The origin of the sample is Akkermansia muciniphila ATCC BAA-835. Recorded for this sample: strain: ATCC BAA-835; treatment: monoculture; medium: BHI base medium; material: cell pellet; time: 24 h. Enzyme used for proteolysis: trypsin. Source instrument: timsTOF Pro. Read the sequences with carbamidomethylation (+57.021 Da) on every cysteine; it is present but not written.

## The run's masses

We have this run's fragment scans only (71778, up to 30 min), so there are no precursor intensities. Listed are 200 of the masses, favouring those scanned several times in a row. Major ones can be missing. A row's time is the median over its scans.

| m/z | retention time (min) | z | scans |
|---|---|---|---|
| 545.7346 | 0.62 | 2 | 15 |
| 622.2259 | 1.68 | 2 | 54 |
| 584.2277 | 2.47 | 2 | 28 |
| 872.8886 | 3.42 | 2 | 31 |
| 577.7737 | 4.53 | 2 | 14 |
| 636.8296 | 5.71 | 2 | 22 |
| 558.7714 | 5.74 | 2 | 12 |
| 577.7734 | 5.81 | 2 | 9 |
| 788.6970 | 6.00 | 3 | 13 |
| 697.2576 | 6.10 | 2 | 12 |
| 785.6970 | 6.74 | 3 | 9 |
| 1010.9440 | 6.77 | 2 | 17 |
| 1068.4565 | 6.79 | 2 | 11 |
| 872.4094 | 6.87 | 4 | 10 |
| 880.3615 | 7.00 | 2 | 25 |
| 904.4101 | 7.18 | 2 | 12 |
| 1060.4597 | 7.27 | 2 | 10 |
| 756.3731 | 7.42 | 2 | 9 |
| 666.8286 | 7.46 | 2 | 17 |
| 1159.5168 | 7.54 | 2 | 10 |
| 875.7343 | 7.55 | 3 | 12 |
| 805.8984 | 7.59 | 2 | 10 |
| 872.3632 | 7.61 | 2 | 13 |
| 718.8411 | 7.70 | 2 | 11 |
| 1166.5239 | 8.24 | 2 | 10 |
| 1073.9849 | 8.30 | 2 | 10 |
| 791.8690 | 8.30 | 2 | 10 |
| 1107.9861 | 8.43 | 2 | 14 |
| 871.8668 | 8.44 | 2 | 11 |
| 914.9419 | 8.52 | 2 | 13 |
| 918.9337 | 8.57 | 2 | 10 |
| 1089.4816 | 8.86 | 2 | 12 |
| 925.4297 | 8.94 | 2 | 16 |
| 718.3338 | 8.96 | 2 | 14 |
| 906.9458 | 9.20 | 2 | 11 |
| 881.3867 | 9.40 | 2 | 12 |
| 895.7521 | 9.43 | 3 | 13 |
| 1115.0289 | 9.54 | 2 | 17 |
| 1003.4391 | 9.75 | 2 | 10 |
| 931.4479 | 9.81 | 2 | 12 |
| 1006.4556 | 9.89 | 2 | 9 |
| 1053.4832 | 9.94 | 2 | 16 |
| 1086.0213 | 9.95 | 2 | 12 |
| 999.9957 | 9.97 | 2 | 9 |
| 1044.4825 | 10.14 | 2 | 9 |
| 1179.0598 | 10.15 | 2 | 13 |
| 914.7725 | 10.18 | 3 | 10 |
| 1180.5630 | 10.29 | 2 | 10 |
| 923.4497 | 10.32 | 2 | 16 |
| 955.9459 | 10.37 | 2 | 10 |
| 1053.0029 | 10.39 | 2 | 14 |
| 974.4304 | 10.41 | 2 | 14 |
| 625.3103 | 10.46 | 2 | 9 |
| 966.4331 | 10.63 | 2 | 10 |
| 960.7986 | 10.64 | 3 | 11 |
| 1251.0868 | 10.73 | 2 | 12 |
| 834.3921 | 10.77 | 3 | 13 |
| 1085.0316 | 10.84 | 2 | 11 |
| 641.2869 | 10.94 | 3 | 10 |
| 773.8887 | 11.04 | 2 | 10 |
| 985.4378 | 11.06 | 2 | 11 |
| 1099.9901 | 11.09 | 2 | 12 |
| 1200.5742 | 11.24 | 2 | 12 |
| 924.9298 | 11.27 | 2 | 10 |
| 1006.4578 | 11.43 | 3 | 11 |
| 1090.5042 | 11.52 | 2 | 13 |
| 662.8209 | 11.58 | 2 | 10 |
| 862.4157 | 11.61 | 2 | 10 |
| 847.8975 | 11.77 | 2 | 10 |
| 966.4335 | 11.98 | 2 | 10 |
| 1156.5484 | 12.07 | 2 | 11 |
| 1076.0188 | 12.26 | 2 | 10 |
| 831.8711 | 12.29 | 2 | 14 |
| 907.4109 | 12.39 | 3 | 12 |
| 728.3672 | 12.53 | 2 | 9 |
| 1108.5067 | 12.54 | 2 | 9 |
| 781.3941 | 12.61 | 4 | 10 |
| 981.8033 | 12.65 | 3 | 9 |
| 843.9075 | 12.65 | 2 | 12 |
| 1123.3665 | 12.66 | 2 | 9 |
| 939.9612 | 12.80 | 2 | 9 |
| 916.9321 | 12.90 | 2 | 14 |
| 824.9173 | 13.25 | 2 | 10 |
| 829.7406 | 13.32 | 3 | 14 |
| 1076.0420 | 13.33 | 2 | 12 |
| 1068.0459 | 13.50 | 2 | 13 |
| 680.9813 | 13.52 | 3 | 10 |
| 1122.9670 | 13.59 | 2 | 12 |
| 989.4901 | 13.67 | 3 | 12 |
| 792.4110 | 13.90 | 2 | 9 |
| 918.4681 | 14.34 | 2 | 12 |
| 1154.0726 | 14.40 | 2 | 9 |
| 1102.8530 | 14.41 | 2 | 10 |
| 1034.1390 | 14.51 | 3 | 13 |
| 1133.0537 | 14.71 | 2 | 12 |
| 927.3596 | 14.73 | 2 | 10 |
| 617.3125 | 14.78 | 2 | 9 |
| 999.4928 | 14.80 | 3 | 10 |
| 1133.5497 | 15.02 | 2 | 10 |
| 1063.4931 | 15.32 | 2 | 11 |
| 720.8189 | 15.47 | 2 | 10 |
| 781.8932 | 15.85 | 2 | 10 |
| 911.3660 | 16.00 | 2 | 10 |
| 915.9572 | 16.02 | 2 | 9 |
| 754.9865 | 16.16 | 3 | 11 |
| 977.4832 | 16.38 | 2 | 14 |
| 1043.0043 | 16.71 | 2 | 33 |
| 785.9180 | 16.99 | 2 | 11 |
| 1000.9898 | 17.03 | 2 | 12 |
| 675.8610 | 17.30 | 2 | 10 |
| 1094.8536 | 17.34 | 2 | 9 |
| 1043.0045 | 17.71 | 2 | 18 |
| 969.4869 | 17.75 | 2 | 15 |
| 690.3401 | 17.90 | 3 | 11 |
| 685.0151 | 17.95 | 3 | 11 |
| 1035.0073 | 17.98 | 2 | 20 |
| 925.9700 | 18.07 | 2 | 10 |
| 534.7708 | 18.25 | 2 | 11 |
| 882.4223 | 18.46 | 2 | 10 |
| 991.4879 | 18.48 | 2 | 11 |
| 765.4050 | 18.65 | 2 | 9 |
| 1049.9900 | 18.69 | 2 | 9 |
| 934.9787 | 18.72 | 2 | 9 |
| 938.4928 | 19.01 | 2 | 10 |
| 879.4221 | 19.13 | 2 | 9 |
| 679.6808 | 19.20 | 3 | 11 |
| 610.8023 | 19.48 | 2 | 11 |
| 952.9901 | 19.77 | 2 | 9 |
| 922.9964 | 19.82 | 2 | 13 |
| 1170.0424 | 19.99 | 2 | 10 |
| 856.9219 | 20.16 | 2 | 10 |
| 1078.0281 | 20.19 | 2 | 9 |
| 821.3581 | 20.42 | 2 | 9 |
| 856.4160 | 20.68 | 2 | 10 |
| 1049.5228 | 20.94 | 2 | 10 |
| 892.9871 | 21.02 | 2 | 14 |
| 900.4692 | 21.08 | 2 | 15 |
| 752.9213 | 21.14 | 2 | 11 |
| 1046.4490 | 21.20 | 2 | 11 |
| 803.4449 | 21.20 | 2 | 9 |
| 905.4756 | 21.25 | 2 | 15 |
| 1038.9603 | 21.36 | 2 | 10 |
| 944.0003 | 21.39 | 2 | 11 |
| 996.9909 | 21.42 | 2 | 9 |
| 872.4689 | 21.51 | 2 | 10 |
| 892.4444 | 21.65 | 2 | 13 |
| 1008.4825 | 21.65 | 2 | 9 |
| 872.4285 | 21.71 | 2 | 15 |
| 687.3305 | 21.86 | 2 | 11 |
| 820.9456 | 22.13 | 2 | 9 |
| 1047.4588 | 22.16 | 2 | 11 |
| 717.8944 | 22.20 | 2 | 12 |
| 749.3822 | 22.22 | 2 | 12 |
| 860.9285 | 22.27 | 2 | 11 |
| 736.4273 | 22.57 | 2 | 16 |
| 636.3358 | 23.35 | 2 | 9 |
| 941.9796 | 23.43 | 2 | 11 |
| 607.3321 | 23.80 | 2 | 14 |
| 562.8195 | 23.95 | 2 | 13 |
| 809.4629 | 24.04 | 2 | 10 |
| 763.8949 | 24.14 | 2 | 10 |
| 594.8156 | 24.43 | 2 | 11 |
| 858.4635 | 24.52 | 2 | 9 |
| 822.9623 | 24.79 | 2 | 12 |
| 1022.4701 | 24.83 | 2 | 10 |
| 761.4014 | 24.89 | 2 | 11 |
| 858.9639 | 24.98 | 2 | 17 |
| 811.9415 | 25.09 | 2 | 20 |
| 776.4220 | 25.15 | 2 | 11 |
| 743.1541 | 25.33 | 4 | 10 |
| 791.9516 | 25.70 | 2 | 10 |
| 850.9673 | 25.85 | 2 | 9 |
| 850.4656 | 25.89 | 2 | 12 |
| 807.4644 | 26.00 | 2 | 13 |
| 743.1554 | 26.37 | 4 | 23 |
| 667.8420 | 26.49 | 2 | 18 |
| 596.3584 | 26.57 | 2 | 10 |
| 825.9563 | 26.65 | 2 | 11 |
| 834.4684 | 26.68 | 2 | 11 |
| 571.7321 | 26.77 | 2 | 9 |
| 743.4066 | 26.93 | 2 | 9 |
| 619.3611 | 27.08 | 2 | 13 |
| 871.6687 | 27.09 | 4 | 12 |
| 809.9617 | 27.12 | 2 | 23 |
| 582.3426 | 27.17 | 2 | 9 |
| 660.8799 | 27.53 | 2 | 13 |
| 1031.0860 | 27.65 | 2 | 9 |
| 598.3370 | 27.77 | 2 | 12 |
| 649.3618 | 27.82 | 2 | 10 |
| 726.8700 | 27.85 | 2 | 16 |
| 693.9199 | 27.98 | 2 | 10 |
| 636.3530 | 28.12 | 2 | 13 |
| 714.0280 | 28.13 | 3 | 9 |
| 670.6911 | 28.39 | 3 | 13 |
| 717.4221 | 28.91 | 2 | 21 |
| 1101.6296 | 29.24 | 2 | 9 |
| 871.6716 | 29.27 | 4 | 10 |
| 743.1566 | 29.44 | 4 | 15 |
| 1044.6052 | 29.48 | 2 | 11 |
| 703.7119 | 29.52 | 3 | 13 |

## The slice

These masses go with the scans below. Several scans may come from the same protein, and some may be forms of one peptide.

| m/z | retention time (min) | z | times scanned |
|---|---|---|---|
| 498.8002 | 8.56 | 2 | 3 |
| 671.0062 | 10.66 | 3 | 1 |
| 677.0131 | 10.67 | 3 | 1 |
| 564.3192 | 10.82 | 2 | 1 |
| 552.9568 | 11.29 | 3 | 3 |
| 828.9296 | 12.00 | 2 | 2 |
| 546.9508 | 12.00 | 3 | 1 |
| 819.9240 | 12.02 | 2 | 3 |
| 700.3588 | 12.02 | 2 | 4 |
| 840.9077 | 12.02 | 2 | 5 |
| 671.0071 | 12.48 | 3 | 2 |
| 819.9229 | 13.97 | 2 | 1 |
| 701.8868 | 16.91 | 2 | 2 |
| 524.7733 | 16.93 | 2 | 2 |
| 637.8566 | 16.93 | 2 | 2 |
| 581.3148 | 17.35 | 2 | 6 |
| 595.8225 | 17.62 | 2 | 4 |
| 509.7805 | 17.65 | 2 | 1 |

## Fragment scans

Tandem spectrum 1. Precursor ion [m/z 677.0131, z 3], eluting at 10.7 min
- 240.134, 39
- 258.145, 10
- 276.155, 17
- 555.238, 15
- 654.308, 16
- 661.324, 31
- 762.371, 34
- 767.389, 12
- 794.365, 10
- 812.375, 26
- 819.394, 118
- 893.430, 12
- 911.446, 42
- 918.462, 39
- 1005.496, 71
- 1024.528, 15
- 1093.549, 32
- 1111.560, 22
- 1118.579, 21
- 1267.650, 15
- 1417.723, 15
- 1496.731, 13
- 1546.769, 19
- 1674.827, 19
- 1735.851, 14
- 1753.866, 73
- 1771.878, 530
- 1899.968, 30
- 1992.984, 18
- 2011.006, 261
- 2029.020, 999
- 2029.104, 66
Proposed peptides:
#1 EKPQEAEVISVGTGGRDEK, probability 99%
From: Co-chaperonin GroES (groES, B2UKV7)
Fragment matches: b2-H2O 240.134, b2 258.145, y2 276.155, int(PQEAE) 555.238, int(PQEAEV) 654.308, y6 661.324, y7 762.371, b7-H2O 794.365, b7 812.375, y8 819.394, b8-H2O 893.430, b8 911.446, y9 918.462, y10 1005.496, b9 1024.528, b10-H2O 1093.549, b10 1111.560, y11 1118.579, b12 1267.650, y14 1417.723, y15 1546.769, y16 1674.827, b17-H2O 1735.851, b17 1753.866, y17 1771.878, y18 1899.968, precursor 2029.020

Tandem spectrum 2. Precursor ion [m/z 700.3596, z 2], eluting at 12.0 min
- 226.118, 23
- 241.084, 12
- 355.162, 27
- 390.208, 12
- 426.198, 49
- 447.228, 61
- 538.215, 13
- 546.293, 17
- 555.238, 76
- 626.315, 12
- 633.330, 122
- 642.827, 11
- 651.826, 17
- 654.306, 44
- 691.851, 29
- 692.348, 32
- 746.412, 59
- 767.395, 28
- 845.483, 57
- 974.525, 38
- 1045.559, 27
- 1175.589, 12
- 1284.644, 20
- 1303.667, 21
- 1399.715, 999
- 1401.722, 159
Proposed peptides:
#1 PQEAEVISVGTGGR, probability 99%
From: Co-chaperonin GroES (groES, B2UKV7)
Fragment matches: b2 226.118, b3 355.162, y4 390.208, b4 426.198, y5 447.228, b5-NH3 538.215, y6 546.293, b5 555.238, a6 626.315, y7 633.330, y13-H2O++ 642.827, y13++ 651.826, b6 654.306, precursor-NH3++ 691.851, precursor-NH3++ M+1 692.348, y8 746.412, b7 767.395, y9 845.483, y10 974.525, y11 1045.559, y13-H2O 1284.644, precursor 1399.715

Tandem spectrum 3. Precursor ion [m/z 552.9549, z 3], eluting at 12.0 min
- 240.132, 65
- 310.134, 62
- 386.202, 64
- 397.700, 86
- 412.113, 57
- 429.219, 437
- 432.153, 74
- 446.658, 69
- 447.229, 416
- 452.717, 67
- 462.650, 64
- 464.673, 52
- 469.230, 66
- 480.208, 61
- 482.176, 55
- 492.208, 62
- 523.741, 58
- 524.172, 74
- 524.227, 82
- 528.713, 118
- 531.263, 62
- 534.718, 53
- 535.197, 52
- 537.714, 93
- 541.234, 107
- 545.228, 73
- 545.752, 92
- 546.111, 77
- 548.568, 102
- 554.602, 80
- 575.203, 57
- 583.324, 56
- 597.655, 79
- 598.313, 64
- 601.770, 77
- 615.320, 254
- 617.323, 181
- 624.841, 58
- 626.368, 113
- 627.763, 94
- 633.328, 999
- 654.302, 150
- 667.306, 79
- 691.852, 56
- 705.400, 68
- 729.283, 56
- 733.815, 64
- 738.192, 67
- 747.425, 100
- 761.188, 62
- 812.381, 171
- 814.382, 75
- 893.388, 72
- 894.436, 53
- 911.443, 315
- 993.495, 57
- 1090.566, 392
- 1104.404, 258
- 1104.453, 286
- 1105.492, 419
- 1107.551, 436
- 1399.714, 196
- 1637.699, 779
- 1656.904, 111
Against scan 2, this peptide measures about 257.14 Da heavier. Shared peaks include scan 2's y5 and y7. Moved by the same mass: that scan's b5 to 812.381 (b7 here), b6 to 911.443 (b8 here).
Proposed peptides:
#1 EKPQEAEVISVGTGGR, probability 90%
From: Co-chaperonin GroES (groES, B2UKV7)
Fragment matches: b2-H2O 240.132, y5-H2O 429.219, y5 447.229, y7-H2O 615.320, y7 633.328, int(PQEAEV) 654.302, y14-NH3++ 691.852, b7 812.381, b8 911.443, y14 1399.714

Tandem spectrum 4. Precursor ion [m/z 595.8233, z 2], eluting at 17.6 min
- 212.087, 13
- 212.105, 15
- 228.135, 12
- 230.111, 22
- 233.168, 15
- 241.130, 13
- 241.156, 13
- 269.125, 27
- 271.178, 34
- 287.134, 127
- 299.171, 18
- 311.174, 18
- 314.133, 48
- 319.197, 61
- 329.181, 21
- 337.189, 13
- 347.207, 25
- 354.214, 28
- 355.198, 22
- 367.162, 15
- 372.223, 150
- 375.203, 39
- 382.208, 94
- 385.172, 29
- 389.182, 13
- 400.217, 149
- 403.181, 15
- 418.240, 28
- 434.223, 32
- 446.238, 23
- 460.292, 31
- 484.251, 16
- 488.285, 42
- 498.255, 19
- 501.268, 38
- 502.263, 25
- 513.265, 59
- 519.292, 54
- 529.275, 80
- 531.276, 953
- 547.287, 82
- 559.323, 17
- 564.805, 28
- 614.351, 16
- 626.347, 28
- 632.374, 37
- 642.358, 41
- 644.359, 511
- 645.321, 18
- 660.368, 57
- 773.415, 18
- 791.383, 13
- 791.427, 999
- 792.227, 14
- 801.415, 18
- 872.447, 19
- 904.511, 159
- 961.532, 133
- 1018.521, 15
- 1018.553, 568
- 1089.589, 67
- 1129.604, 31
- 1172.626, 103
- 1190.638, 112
Proposed peptides:
#1 TAGGLFLPDTAK, probability 99%
From: Co-chaperonin GroES (groES, B2UKV7)
Fragment matches: b3-H2O 212.105, int(GGL) 228.135, b3 230.111, b4-H2O 269.125, b4 287.134, int(AGGL) 299.171, int(PDT) 314.133, y3 319.197, a5 372.223, int(GGLF) 375.203, b5-H2O 382.208, int(PDTA) 385.172, b5 400.217, y4 434.223, y10-NH3++ 501.268, y5-H2O 513.265, a6 519.292, b6-H2O 529.275, y5 531.276, b6 547.287, y6-H2O 626.347, a7 632.374, b7-H2O 642.358, y6 644.359, b7 660.368, y7-H2O 773.415, y7 791.427, b9 872.447, y8 904.511, y9 961.532, y10 1018.553, y11 1089.589, precursor 1190.638

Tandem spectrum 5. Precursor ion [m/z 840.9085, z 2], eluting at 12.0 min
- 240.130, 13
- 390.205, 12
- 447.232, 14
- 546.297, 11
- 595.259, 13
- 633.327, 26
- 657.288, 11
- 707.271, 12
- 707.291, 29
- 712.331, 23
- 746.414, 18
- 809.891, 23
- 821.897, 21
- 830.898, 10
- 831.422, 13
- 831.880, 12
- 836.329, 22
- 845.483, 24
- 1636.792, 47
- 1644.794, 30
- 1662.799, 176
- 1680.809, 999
Proposed peptides:
#1 EKPQEAEVISVGTGGR + an aluminium ion in place of three protons (+23.958 Da) (site open), probability 40%
#2 none of these, probability 60%
From: Co-chaperonin GroES (groES, B2UKV7), if the peptide is right
Fragment matches: y4 390.205, y5 447.232, y6 546.297, y7 633.327, b6 707.291, y8 746.414, b7 836.329, y9 845.483, precursor 1680.809

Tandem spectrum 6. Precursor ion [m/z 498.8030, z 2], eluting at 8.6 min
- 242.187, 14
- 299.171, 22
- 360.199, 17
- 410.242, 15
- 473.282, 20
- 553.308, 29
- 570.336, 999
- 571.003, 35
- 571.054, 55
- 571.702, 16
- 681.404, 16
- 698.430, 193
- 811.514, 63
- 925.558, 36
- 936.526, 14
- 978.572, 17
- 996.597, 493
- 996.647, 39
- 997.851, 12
Proposed peptides:
#1 ANIKPLGQR, probability 90%
From: Co-chaperonin GroES (groES, B2UKV7)
Fragment matches: int(IK) 242.187, b3 299.171, y3 360.199, b4-NH3 410.242, y4 473.282, y5-NH3 553.308, y5 570.336, y6-NH3 681.404, y6 698.430, y7 811.514, y8 925.558, precursor 996.597

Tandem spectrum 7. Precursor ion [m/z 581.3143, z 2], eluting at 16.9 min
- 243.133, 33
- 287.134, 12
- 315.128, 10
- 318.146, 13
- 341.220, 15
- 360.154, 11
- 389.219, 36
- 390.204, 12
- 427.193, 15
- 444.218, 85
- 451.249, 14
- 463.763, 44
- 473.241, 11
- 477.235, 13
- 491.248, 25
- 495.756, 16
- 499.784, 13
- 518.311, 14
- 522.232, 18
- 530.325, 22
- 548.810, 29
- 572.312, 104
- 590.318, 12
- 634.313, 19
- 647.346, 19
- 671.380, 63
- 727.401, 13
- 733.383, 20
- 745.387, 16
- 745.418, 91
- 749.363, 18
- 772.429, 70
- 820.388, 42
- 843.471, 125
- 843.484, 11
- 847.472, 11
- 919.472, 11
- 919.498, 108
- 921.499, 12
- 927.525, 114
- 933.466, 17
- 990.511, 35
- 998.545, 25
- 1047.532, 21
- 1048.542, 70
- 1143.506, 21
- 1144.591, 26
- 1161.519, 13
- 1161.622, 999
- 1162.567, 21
Proposed peptides:
#1 IEFTVKPGDR, probability 99%
From: Co-chaperonin GroES (groES, B2UKV7)
Fragment matches: b2 243.133, b3 390.204, y4-NH3 427.193, y4 444.218, y8-H2O++ 451.249, b4-H2O 473.241, int(EFTV) 477.235, b4 491.248, y5 572.312, b5 590.318, y6 671.380, y7 772.429, y8 919.498, y9 1048.542, precursor 1161.622

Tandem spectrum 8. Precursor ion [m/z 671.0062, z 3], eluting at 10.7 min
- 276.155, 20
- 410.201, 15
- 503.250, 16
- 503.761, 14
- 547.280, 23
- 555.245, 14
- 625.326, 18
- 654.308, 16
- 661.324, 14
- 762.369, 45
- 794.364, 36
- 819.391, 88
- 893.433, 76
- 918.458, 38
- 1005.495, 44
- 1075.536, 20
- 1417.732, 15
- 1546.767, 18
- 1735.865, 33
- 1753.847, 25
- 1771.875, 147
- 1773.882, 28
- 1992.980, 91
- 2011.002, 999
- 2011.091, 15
Against scan 1, this peptide measures about 18.02 Da lighter. Recurring here: that scan's y6, y7, y8, y9, y10, y14, y15 and y17. Moved by the same mass: that scan's b7 to 794.364, b8 to 893.433, b17 to 1735.865.
Proposed peptides:
#1 (pyro)-EKPQEAEVISVGTGGRDEK, probability 70%
#2 none of these, probability 30%
From: Co-chaperonin GroES (groES, B2UKV7), if the peptide is right
Fragment matches: y2 276.155, y8++ 410.201, y10++ 503.250, b9++ 503.761, y4 547.280, b12++ 625.326, int(PQEAEV) 654.308, y6 661.324, y7 762.369, b7 794.364, y8 819.391, b8 893.433, y9 918.458, y10 1005.495, b10-H2O 1075.536, y14 1417.732, y15 1546.767, b17 1735.865, y17-H2O 1753.847, y17 1771.875, precursor 2011.002

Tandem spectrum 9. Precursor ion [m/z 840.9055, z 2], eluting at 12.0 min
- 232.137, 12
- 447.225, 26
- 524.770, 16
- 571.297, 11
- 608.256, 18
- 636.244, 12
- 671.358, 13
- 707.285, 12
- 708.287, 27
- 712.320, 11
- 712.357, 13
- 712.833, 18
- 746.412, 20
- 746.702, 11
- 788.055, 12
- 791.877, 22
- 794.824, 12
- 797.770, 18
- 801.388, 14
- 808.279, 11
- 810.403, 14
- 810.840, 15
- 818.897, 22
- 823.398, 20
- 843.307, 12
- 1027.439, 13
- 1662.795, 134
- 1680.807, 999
Proposed peptides:
#1 EKPQEAEVISVGTGGR with an aluminium ion in place of three protons (+23.958 Da); the site is not settled, probability 40%
#2 none of these, probability 60%
From: Co-chaperonin GroES (groES, B2UKV7), if the peptide is right
Fragment matches: y2 232.137, y5 447.225, a5 608.256, b5 636.244, b6 707.285, y8 746.412

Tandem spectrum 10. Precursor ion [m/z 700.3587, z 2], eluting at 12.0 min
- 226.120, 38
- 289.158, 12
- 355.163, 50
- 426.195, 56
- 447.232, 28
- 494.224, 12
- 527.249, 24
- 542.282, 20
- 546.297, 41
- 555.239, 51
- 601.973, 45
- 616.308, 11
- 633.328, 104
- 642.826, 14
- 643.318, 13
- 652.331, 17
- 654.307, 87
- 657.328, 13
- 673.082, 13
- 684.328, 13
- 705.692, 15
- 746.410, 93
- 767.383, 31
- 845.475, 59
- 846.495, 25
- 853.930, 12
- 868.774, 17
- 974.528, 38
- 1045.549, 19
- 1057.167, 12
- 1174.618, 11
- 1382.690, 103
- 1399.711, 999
The same precursor as scan 2 and at about the same time. Shared peaks include scan 2's b7, y5, y6, y7, y8, y9, y10 and y11.
Proposed peptides:
#1 PQEAEVISVGTGGR, probability 99%
From: Co-chaperonin GroES (groES, B2UKV7)
Fragment matches: b2 226.120, y3 289.158, b3 355.163, b4 426.195, y5 447.232, y6 546.297, b5 555.239, y7-NH3 616.308, y7 633.328, y13-H2O++ 642.826, y13-NH3++ 643.318, b6 654.307, y8 746.410, b7 767.383, y9 845.475, y10 974.528, y11 1045.549, y12 1174.618, precursor 1399.711

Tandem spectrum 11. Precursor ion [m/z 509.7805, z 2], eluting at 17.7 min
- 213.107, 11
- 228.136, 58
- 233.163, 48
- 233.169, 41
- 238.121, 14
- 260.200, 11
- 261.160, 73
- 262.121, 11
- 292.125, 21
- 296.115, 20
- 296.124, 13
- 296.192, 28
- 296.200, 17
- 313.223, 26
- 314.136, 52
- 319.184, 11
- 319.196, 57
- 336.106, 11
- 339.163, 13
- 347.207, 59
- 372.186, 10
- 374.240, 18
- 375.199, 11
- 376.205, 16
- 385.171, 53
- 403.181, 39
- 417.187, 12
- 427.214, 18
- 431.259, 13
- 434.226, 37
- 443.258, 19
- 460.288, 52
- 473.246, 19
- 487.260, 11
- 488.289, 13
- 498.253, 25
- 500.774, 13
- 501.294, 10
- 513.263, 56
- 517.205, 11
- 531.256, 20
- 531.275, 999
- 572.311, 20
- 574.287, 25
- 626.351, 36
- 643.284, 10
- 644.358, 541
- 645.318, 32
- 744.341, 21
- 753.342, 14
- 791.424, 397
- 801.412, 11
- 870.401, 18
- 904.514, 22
Relative to scan 4, the neutral mass is about 172.09 Da lighter. The peaks in common include scan 4's y3, y4, y5, y6, y7 and y8. Moved by the same mass: that scan's b5 to 228.136 (b3 here), b6 to 375.199 (b4 here), b7 to 488.289 (b5 here).
Proposed peptides:
#1 GGLFLPDTAK, probability 99%
From: Co-chaperonin GroES (groES, B2UKV7)
Fragment matches: b3 228.136, int(LF-CO) 233.163, int(LF) 261.160, int(PDT-H2O) 296.124, int(PDT) 314.136, y3 319.196, a4 347.207, int(LFL) 374.240, b4 375.199, int(PDTA) 385.171, int(LPDT) 427.214, y4 434.226, a5 460.288, b5 488.289, precursor-H2O++ 500.774, y5-H2O 513.263, y5 531.275, y6-H2O 626.351, y6 644.358, y7 791.424, b8 801.412, y8 904.514

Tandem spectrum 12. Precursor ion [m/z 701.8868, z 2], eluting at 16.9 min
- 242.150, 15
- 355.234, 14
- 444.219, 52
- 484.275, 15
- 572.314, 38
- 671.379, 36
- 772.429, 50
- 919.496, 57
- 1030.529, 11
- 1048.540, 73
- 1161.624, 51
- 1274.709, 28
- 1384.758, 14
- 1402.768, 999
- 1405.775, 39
Compared with scan 7, the neutral mass is about 241.14 Da heavier. The peaks in common include scan 7's y4, y5, y6, y7, y8 and y9. Moved by the same mass: that scan's b2 to 484.275 (b5 here).
Proposed peptides:
#1 GALIEFTVKPGDR, probability 99%
From: Co-chaperonin GroES (groES, B2UKV7)
Fragment matches: b3 242.150, b4 355.234, y4 444.219, b5 484.275, y5 572.314, y6 671.379, y7 772.429, y8 919.496, y9-H2O 1030.529, y9 1048.540, y10 1161.624, y11 1274.709, precursor 1402.768

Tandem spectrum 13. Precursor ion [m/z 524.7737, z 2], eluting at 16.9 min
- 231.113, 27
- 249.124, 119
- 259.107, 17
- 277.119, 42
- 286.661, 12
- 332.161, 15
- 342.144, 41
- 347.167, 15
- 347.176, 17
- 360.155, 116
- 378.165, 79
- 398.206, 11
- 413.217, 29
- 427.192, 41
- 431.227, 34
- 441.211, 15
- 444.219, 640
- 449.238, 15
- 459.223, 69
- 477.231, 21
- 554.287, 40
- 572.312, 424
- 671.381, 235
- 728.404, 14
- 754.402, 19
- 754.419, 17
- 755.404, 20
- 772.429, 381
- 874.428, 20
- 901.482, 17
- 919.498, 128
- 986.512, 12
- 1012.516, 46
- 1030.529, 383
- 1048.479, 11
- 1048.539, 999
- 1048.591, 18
Against scan 7, the neutral mass is about 113.08 Da lighter. Recurring here: scan 7's y4, y5, y6, y7 and y8. Shifted by that mass: that scan's b3 to 277.119 (b2 here), b4 to 378.165 (b3 here), b5 to 477.231 (b4 here).
Proposed peptides:
#1 EFTVKPGDR, probability 99%
From: Co-chaperonin GroES (groES, B2UKV7)
Fragment matches: a2 249.124, b2-H2O 259.107, b2 277.119, y5++ 286.661, y3 347.167, b3-H2O 360.155, b3 378.165, y4-NH3 427.192, y4 444.219, a4 449.238, b4-H2O 459.223, b4 477.231, y5 572.312, y6 671.381, y7-H2O 754.419, y7-NH3 755.404, y7 772.429, b8 874.428, y8-H2O 901.482, y8 919.498, precursor 1048.539

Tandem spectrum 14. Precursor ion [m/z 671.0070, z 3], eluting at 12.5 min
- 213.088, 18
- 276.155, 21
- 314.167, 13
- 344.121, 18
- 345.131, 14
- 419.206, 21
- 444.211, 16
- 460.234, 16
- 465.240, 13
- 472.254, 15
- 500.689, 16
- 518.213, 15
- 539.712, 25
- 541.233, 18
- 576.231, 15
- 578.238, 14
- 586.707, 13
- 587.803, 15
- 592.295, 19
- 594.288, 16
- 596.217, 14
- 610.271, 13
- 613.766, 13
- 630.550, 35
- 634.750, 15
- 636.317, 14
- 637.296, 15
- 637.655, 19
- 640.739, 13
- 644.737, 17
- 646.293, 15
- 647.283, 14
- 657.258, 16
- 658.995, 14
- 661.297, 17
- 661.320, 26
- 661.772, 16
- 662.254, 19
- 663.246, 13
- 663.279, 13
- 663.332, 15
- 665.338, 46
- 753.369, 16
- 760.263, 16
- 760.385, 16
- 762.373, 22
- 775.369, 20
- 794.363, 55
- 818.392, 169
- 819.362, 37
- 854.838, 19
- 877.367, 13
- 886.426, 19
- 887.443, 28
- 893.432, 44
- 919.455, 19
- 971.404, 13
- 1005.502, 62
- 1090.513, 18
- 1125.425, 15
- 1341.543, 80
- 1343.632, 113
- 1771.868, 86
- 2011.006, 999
Relative to scan 1, this peptide measures about 18.02 Da lighter. Shared peaks include that scan's y2, y6, y7, y10 and y17. Shifted by that mass: scan 1's b7 to 794.363, b8 to 893.432.
Proposed peptides:
#1 (pyro)-EKPQEAEVISVGTGGRDEK, probability 65%
#2 none of these, probability 35%
From: Co-chaperonin GroES (groES, B2UKV7), if the peptide is right
Fragment matches: y2 276.155, b4 465.240, b11-H2O++ 587.803, b5 594.288, y6 661.320, b6 665.338, y7 762.373, b7 794.363, b8 893.432, y10 1005.502, y17 1771.868, precursor 2011.006

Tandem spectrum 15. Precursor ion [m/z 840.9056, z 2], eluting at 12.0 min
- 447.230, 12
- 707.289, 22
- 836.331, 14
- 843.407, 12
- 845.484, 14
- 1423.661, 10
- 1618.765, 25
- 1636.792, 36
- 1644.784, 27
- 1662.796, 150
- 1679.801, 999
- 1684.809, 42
Proposed peptides:
#1 EKPQEAEVISVGTGGR, carrying an aluminium ion in place of three protons (+23.958 Da) at an undetermined site, probability 40%
#2 none of these, probability 60%
From: Co-chaperonin GroES (groES, B2UKV7), if the peptide is right
Fragment matches: y5 447.230, b6 707.289, b7 836.331, y9 845.484, y14 1423.661

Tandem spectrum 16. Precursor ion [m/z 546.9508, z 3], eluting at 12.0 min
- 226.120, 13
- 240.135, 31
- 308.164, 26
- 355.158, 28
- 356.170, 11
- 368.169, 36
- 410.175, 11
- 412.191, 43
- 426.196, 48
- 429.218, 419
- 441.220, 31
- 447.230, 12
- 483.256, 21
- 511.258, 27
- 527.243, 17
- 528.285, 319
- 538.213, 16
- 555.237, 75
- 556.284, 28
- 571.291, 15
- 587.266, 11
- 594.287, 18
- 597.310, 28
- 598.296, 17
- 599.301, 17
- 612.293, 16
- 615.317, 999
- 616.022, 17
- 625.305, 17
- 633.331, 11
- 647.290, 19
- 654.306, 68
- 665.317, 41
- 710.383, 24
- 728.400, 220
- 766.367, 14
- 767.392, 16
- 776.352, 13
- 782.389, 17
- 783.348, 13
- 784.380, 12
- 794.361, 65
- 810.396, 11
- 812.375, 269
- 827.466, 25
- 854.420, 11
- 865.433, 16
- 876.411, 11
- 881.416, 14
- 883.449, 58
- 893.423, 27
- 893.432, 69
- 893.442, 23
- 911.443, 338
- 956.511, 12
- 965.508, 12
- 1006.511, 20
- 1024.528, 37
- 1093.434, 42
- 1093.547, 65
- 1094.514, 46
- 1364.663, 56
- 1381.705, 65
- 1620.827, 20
Against scan 3, this peptide measures about 18.01 Da lighter. Shared peaks include scan 3's b7 and b8. Shifted by that mass: that scan's y5 to 429.218, y7 to 615.317, y14 to 1381.705.
Proposed peptides:
#1 EKPQEAEVISVGT(-h2o)GGR, probability 85%
#2 none of these, probability 15%
From: Co-chaperonin GroES (groES, B2UKV7)
Fragment matches: int(PQ) 226.120, b2-H2O 240.135, y7++ 308.164, int(PQE) 355.158, y5-NH3 412.191, int(PQEA) 426.196, y5 429.218, b4 483.256, y6-NH3 511.258, y6 528.285, int(PQEAE) 555.237, b10++ 556.284, b5-H2O 594.287, y7-H2O 597.310, y7-NH3 598.296, b5 612.293, y7 615.317, int(PQEAEV) 654.306, b6-H2O 665.317, y8-H2O 710.383, y8 728.400, a7 784.380, b7-H2O 794.361, b7 812.375, y9 827.466, a8 883.449, b8-H2O 893.432, b8 911.443, y10 956.511, b9-H2O 1006.511, b9 1024.528, b10-H2O 1093.547, y14-NH3 1364.663, y14 1381.705

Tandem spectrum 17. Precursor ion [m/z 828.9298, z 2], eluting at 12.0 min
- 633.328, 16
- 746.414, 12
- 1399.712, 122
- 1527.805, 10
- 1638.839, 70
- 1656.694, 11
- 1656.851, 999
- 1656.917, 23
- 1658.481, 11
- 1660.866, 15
Compared with scan 16, the neutral mass is about 18.01 Da heavier. Shifted by that mass: that scan's y7 to 633.328, y8 to 746.414, y14 to 1399.712.
Proposed peptides:
#1 EKPQEAEVISVGTGGR, probability 90%
From: Co-chaperonin GroES (groES, B2UKV7)
Fragment matches: y7 633.328, y8 746.414, y14 1399.712, y15 1527.805, precursor 1656.851

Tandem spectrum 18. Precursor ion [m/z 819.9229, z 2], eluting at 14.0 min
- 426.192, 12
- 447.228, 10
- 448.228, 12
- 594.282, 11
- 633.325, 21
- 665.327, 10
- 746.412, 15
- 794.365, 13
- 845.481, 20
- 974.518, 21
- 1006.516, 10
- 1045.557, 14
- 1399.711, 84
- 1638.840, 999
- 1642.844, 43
Proposed peptides:
#1 (pyro)-EKPQEAEVISVGTGGR, probability 40%
#2 none of these, probability 60%
From: Co-chaperonin GroES (groES, B2UKV7), if the peptide is right
Fragment matches: y5 447.228, b5 594.282, y7 633.325, b6 665.327, y8 746.412, b7 794.365, y9 845.481, y10 974.518, b9 1006.516, y11 1045.557, y14 1399.711, precursor 1638.840

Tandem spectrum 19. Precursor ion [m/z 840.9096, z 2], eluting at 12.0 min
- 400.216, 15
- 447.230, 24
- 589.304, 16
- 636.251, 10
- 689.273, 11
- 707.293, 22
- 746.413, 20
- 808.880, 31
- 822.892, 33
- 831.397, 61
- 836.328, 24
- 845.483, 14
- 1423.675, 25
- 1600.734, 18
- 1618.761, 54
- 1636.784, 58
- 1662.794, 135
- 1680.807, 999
Proposed peptides:
#1 EKPQEAEVISVGTGGR plus an aluminium ion in place of three protons (+23.958 Da), site not determined, probability 40%
#2 none of these, probability 60%
From: Co-chaperonin GroES (groES, B2UKV7), if the peptide is right
Fragment matches: y5 447.230, b5 636.251, b6-H2O 689.273, b6 707.293, y8 746.413, b7 836.328, y9 845.483, y14 1423.675, precursor 1680.807

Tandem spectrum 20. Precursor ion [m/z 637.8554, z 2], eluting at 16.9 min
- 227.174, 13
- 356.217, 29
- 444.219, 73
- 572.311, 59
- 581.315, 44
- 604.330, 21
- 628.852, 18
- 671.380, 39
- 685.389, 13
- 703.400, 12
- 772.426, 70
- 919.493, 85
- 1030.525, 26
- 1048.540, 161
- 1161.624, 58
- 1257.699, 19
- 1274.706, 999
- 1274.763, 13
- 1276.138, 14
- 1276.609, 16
Against scan 7, this peptide measures about 113.08 Da heavier. Shared peaks include that scan's y4, y5, y6, y7, y8 and y9. Moved by the same mass: that scan's b2 to 356.217 (b3 here), b4 to 604.330 (b5 here), b5 to 703.400 (b6 here).
Proposed peptides:
#1 LIEFTVKPGDR, probability 99%
From: Co-chaperonin GroES (groES, B2UKV7)
Fragment matches: b2 227.174, b3 356.217, y4 444.219, y5 572.311, y10++ 581.315, b5 604.330, precursor-H2O++ 628.852, y6 671.380, b6-H2O 685.389, b6 703.400, y7 772.426, y8 919.493, y9-H2O 1030.525, y9 1048.540, y10 1161.624, precursor 1274.706

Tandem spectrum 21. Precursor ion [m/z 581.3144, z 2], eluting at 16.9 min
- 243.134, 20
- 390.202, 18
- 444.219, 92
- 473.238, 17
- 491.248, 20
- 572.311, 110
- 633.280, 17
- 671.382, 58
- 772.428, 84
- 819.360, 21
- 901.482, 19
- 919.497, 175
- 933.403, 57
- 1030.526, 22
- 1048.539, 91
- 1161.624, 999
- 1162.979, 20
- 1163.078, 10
The same precursor as scan 7 and at about the same time. The peaks in common include scan 7's b3, b4, y4, y5, y6, y7, y8 and y9.
Proposed peptides:
#1 IEFTVKPGDR, probability 99%
From: Co-chaperonin GroES (groES, B2UKV7)
Fragment matches: b2 243.134, b3 390.202, y4 444.219, b4-H2O 473.238, b4 491.248, y5 572.311, y6 671.382, y7 772.428, y8-H2O 901.482, y8 919.497, y9-H2O 1030.526, y9 1048.539, precursor 1161.624

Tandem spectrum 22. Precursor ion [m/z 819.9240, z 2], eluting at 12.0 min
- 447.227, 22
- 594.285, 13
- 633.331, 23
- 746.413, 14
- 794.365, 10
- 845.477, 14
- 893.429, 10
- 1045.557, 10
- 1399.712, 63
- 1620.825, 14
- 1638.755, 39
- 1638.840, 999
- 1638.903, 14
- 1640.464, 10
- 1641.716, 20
Proposed peptides:
#1 (pyro)-EKPQEAEVISVGTGGR, probability 40%
#2 none of these, probability 60%
From: Co-chaperonin GroES (groES, B2UKV7), if the peptide is right
Fragment matches: y5 447.227, b5 594.285, y7 633.331, y8 746.413, b7 794.365, y9 845.477, b8 893.429, y11 1045.557, y14 1399.712, precursor 1638.840

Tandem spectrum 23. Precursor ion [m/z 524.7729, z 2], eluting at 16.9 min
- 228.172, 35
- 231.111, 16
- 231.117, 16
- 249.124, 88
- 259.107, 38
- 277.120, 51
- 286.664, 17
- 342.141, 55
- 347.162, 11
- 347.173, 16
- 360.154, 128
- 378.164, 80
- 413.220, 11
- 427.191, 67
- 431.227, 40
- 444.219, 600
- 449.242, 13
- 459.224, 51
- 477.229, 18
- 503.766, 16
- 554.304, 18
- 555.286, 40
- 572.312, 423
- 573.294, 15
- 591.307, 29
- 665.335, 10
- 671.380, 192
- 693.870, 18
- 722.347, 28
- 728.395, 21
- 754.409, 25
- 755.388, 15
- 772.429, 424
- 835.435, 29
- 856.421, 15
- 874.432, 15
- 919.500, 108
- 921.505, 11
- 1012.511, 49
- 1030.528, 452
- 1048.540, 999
Same precursor as scan 13 and at about the same time. Shared peaks include that scan's b8, y3, y4, y5, y5++, y6, y7 and y8.
Proposed peptides:
#1 EFTVKPGDR, probability 99%
From: Co-chaperonin GroES (groES, B2UKV7)
Fragment matches: int(VK) 228.172, a2 249.124, b2-H2O 259.107, b2 277.120, y5++ 286.664, y3 347.173, b3-H2O 360.154, b3 378.164, y4-NH3 427.191, y4 444.219, b4-H2O 459.224, b4 477.229, y5-H2O 554.304, y5-NH3 555.286, y5 572.312, y6 671.380, y7-H2O 754.409, y7 772.429, b8-H2O 856.421, b8 874.432, y8 919.500, precursor 1048.540

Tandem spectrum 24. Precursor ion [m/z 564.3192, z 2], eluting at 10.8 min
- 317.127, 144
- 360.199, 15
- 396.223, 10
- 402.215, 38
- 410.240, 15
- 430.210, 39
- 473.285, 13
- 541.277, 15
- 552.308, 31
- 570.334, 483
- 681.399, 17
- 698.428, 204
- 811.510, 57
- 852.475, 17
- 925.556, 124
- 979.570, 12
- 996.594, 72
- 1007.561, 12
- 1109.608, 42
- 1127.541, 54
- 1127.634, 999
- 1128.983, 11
Compared with scan 6, this peptide measures about 131.03 Da heavier. The peaks in common include scan 6's y3, y4, y5, y6, y7 and y8. Shifted by that mass: that scan's b3 to 430.210 (b4 here).
Proposed peptides:
#1 MANIKPLGQR, probability 99%
From: Co-chaperonin GroES (groES, B2UKV7)
Fragment matches: b3 317.127, y3 360.199, int(PLGQ) 396.223, a4 402.215, b4 430.210, y4 473.285, b5-NH3 541.277, y5 570.334, y6-NH3 681.399, y6 698.428, y7 811.510, y8 925.556, y9-NH3 979.570, y9 996.594, precursor 1127.634

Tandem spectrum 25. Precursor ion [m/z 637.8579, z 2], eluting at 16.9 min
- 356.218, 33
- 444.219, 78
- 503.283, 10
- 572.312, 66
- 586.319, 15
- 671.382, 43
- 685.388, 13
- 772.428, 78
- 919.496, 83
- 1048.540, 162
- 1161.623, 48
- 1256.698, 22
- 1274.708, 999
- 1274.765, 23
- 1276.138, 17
Same precursor as scan 20 and at about the same time. The peaks in common include scan 20's b3, y4, y5, y6, y7, y8, y9 and y10.
Proposed peptides:
#1 LIEFTVKPGDR, probability 99%
From: Co-chaperonin GroES (groES, B2UKV7)
Fragment matches: b3 356.218, y4 444.219, b4 503.283, y5 572.312, b5-H2O 586.319, y6 671.382, b6-H2O 685.388, y7 772.428, y8 919.496, y9 1048.540, y10 1161.623, precursor 1274.708

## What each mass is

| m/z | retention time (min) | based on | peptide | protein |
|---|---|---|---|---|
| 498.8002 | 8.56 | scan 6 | ANIKPLGQR | groES |
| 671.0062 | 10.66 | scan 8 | (pyro)-EKPQEAEVISVGTGGRDEK (uncertain) | groES, if the peptide is right |
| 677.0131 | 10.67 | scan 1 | EKPQEAEVISVGTGGRDEK | groES |
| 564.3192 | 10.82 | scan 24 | MANIKPLGQR | groES |
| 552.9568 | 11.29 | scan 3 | EKPQEAEVISVGTGGR | groES |
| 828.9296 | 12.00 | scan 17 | EKPQEAEVISVGTGGR | groES |
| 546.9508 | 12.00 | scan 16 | EKPQEAEVISVGT(-h2o)GGR | groES |
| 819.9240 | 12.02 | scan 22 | (pyro)-EKPQEAEVISVGTGGR (only a guess) | groES, if the peptide is right |
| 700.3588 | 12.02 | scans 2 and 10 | PQEAEVISVGTGGR | groES |
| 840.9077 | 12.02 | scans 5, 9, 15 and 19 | EKPQEAEVISVGTGGR with an aluminium ion in place of three protons (+23.958 Da); the site is not settled (only a guess) | groES, if the peptide is right |
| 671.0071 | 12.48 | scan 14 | (pyro)-EKPQEAEVISVGTGGRDEK (uncertain) | groES, if the peptide is right |
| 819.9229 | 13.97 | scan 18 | (pyro)-EKPQEAEVISVGTGGR (only a guess) | groES, if the peptide is right |
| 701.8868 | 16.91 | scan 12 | GALIEFTVKPGDR | groES |
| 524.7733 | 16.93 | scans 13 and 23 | EFTVKPGDR | groES |
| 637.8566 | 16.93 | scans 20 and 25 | LIEFTVKPGDR | groES |
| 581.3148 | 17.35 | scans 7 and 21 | IEFTVKPGDR | groES |
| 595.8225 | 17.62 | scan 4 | TAGGLFLPDTAK | groES |
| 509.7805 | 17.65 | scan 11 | GGLFLPDTAK | groES |

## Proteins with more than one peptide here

- Scans 1, 2, 3, 4, 6, 7, 10, 11, 12, 13, 16, 17, 20, 21, 23, 24 and 25: 11 peptides of Co-chaperonin GroES (groES, B2UKV7). These scans cover residues 1-10 and 22-65 of its 96 residues. Scans 5, 8, 9, 14, 15, 18, 19 and 22 may belong here too.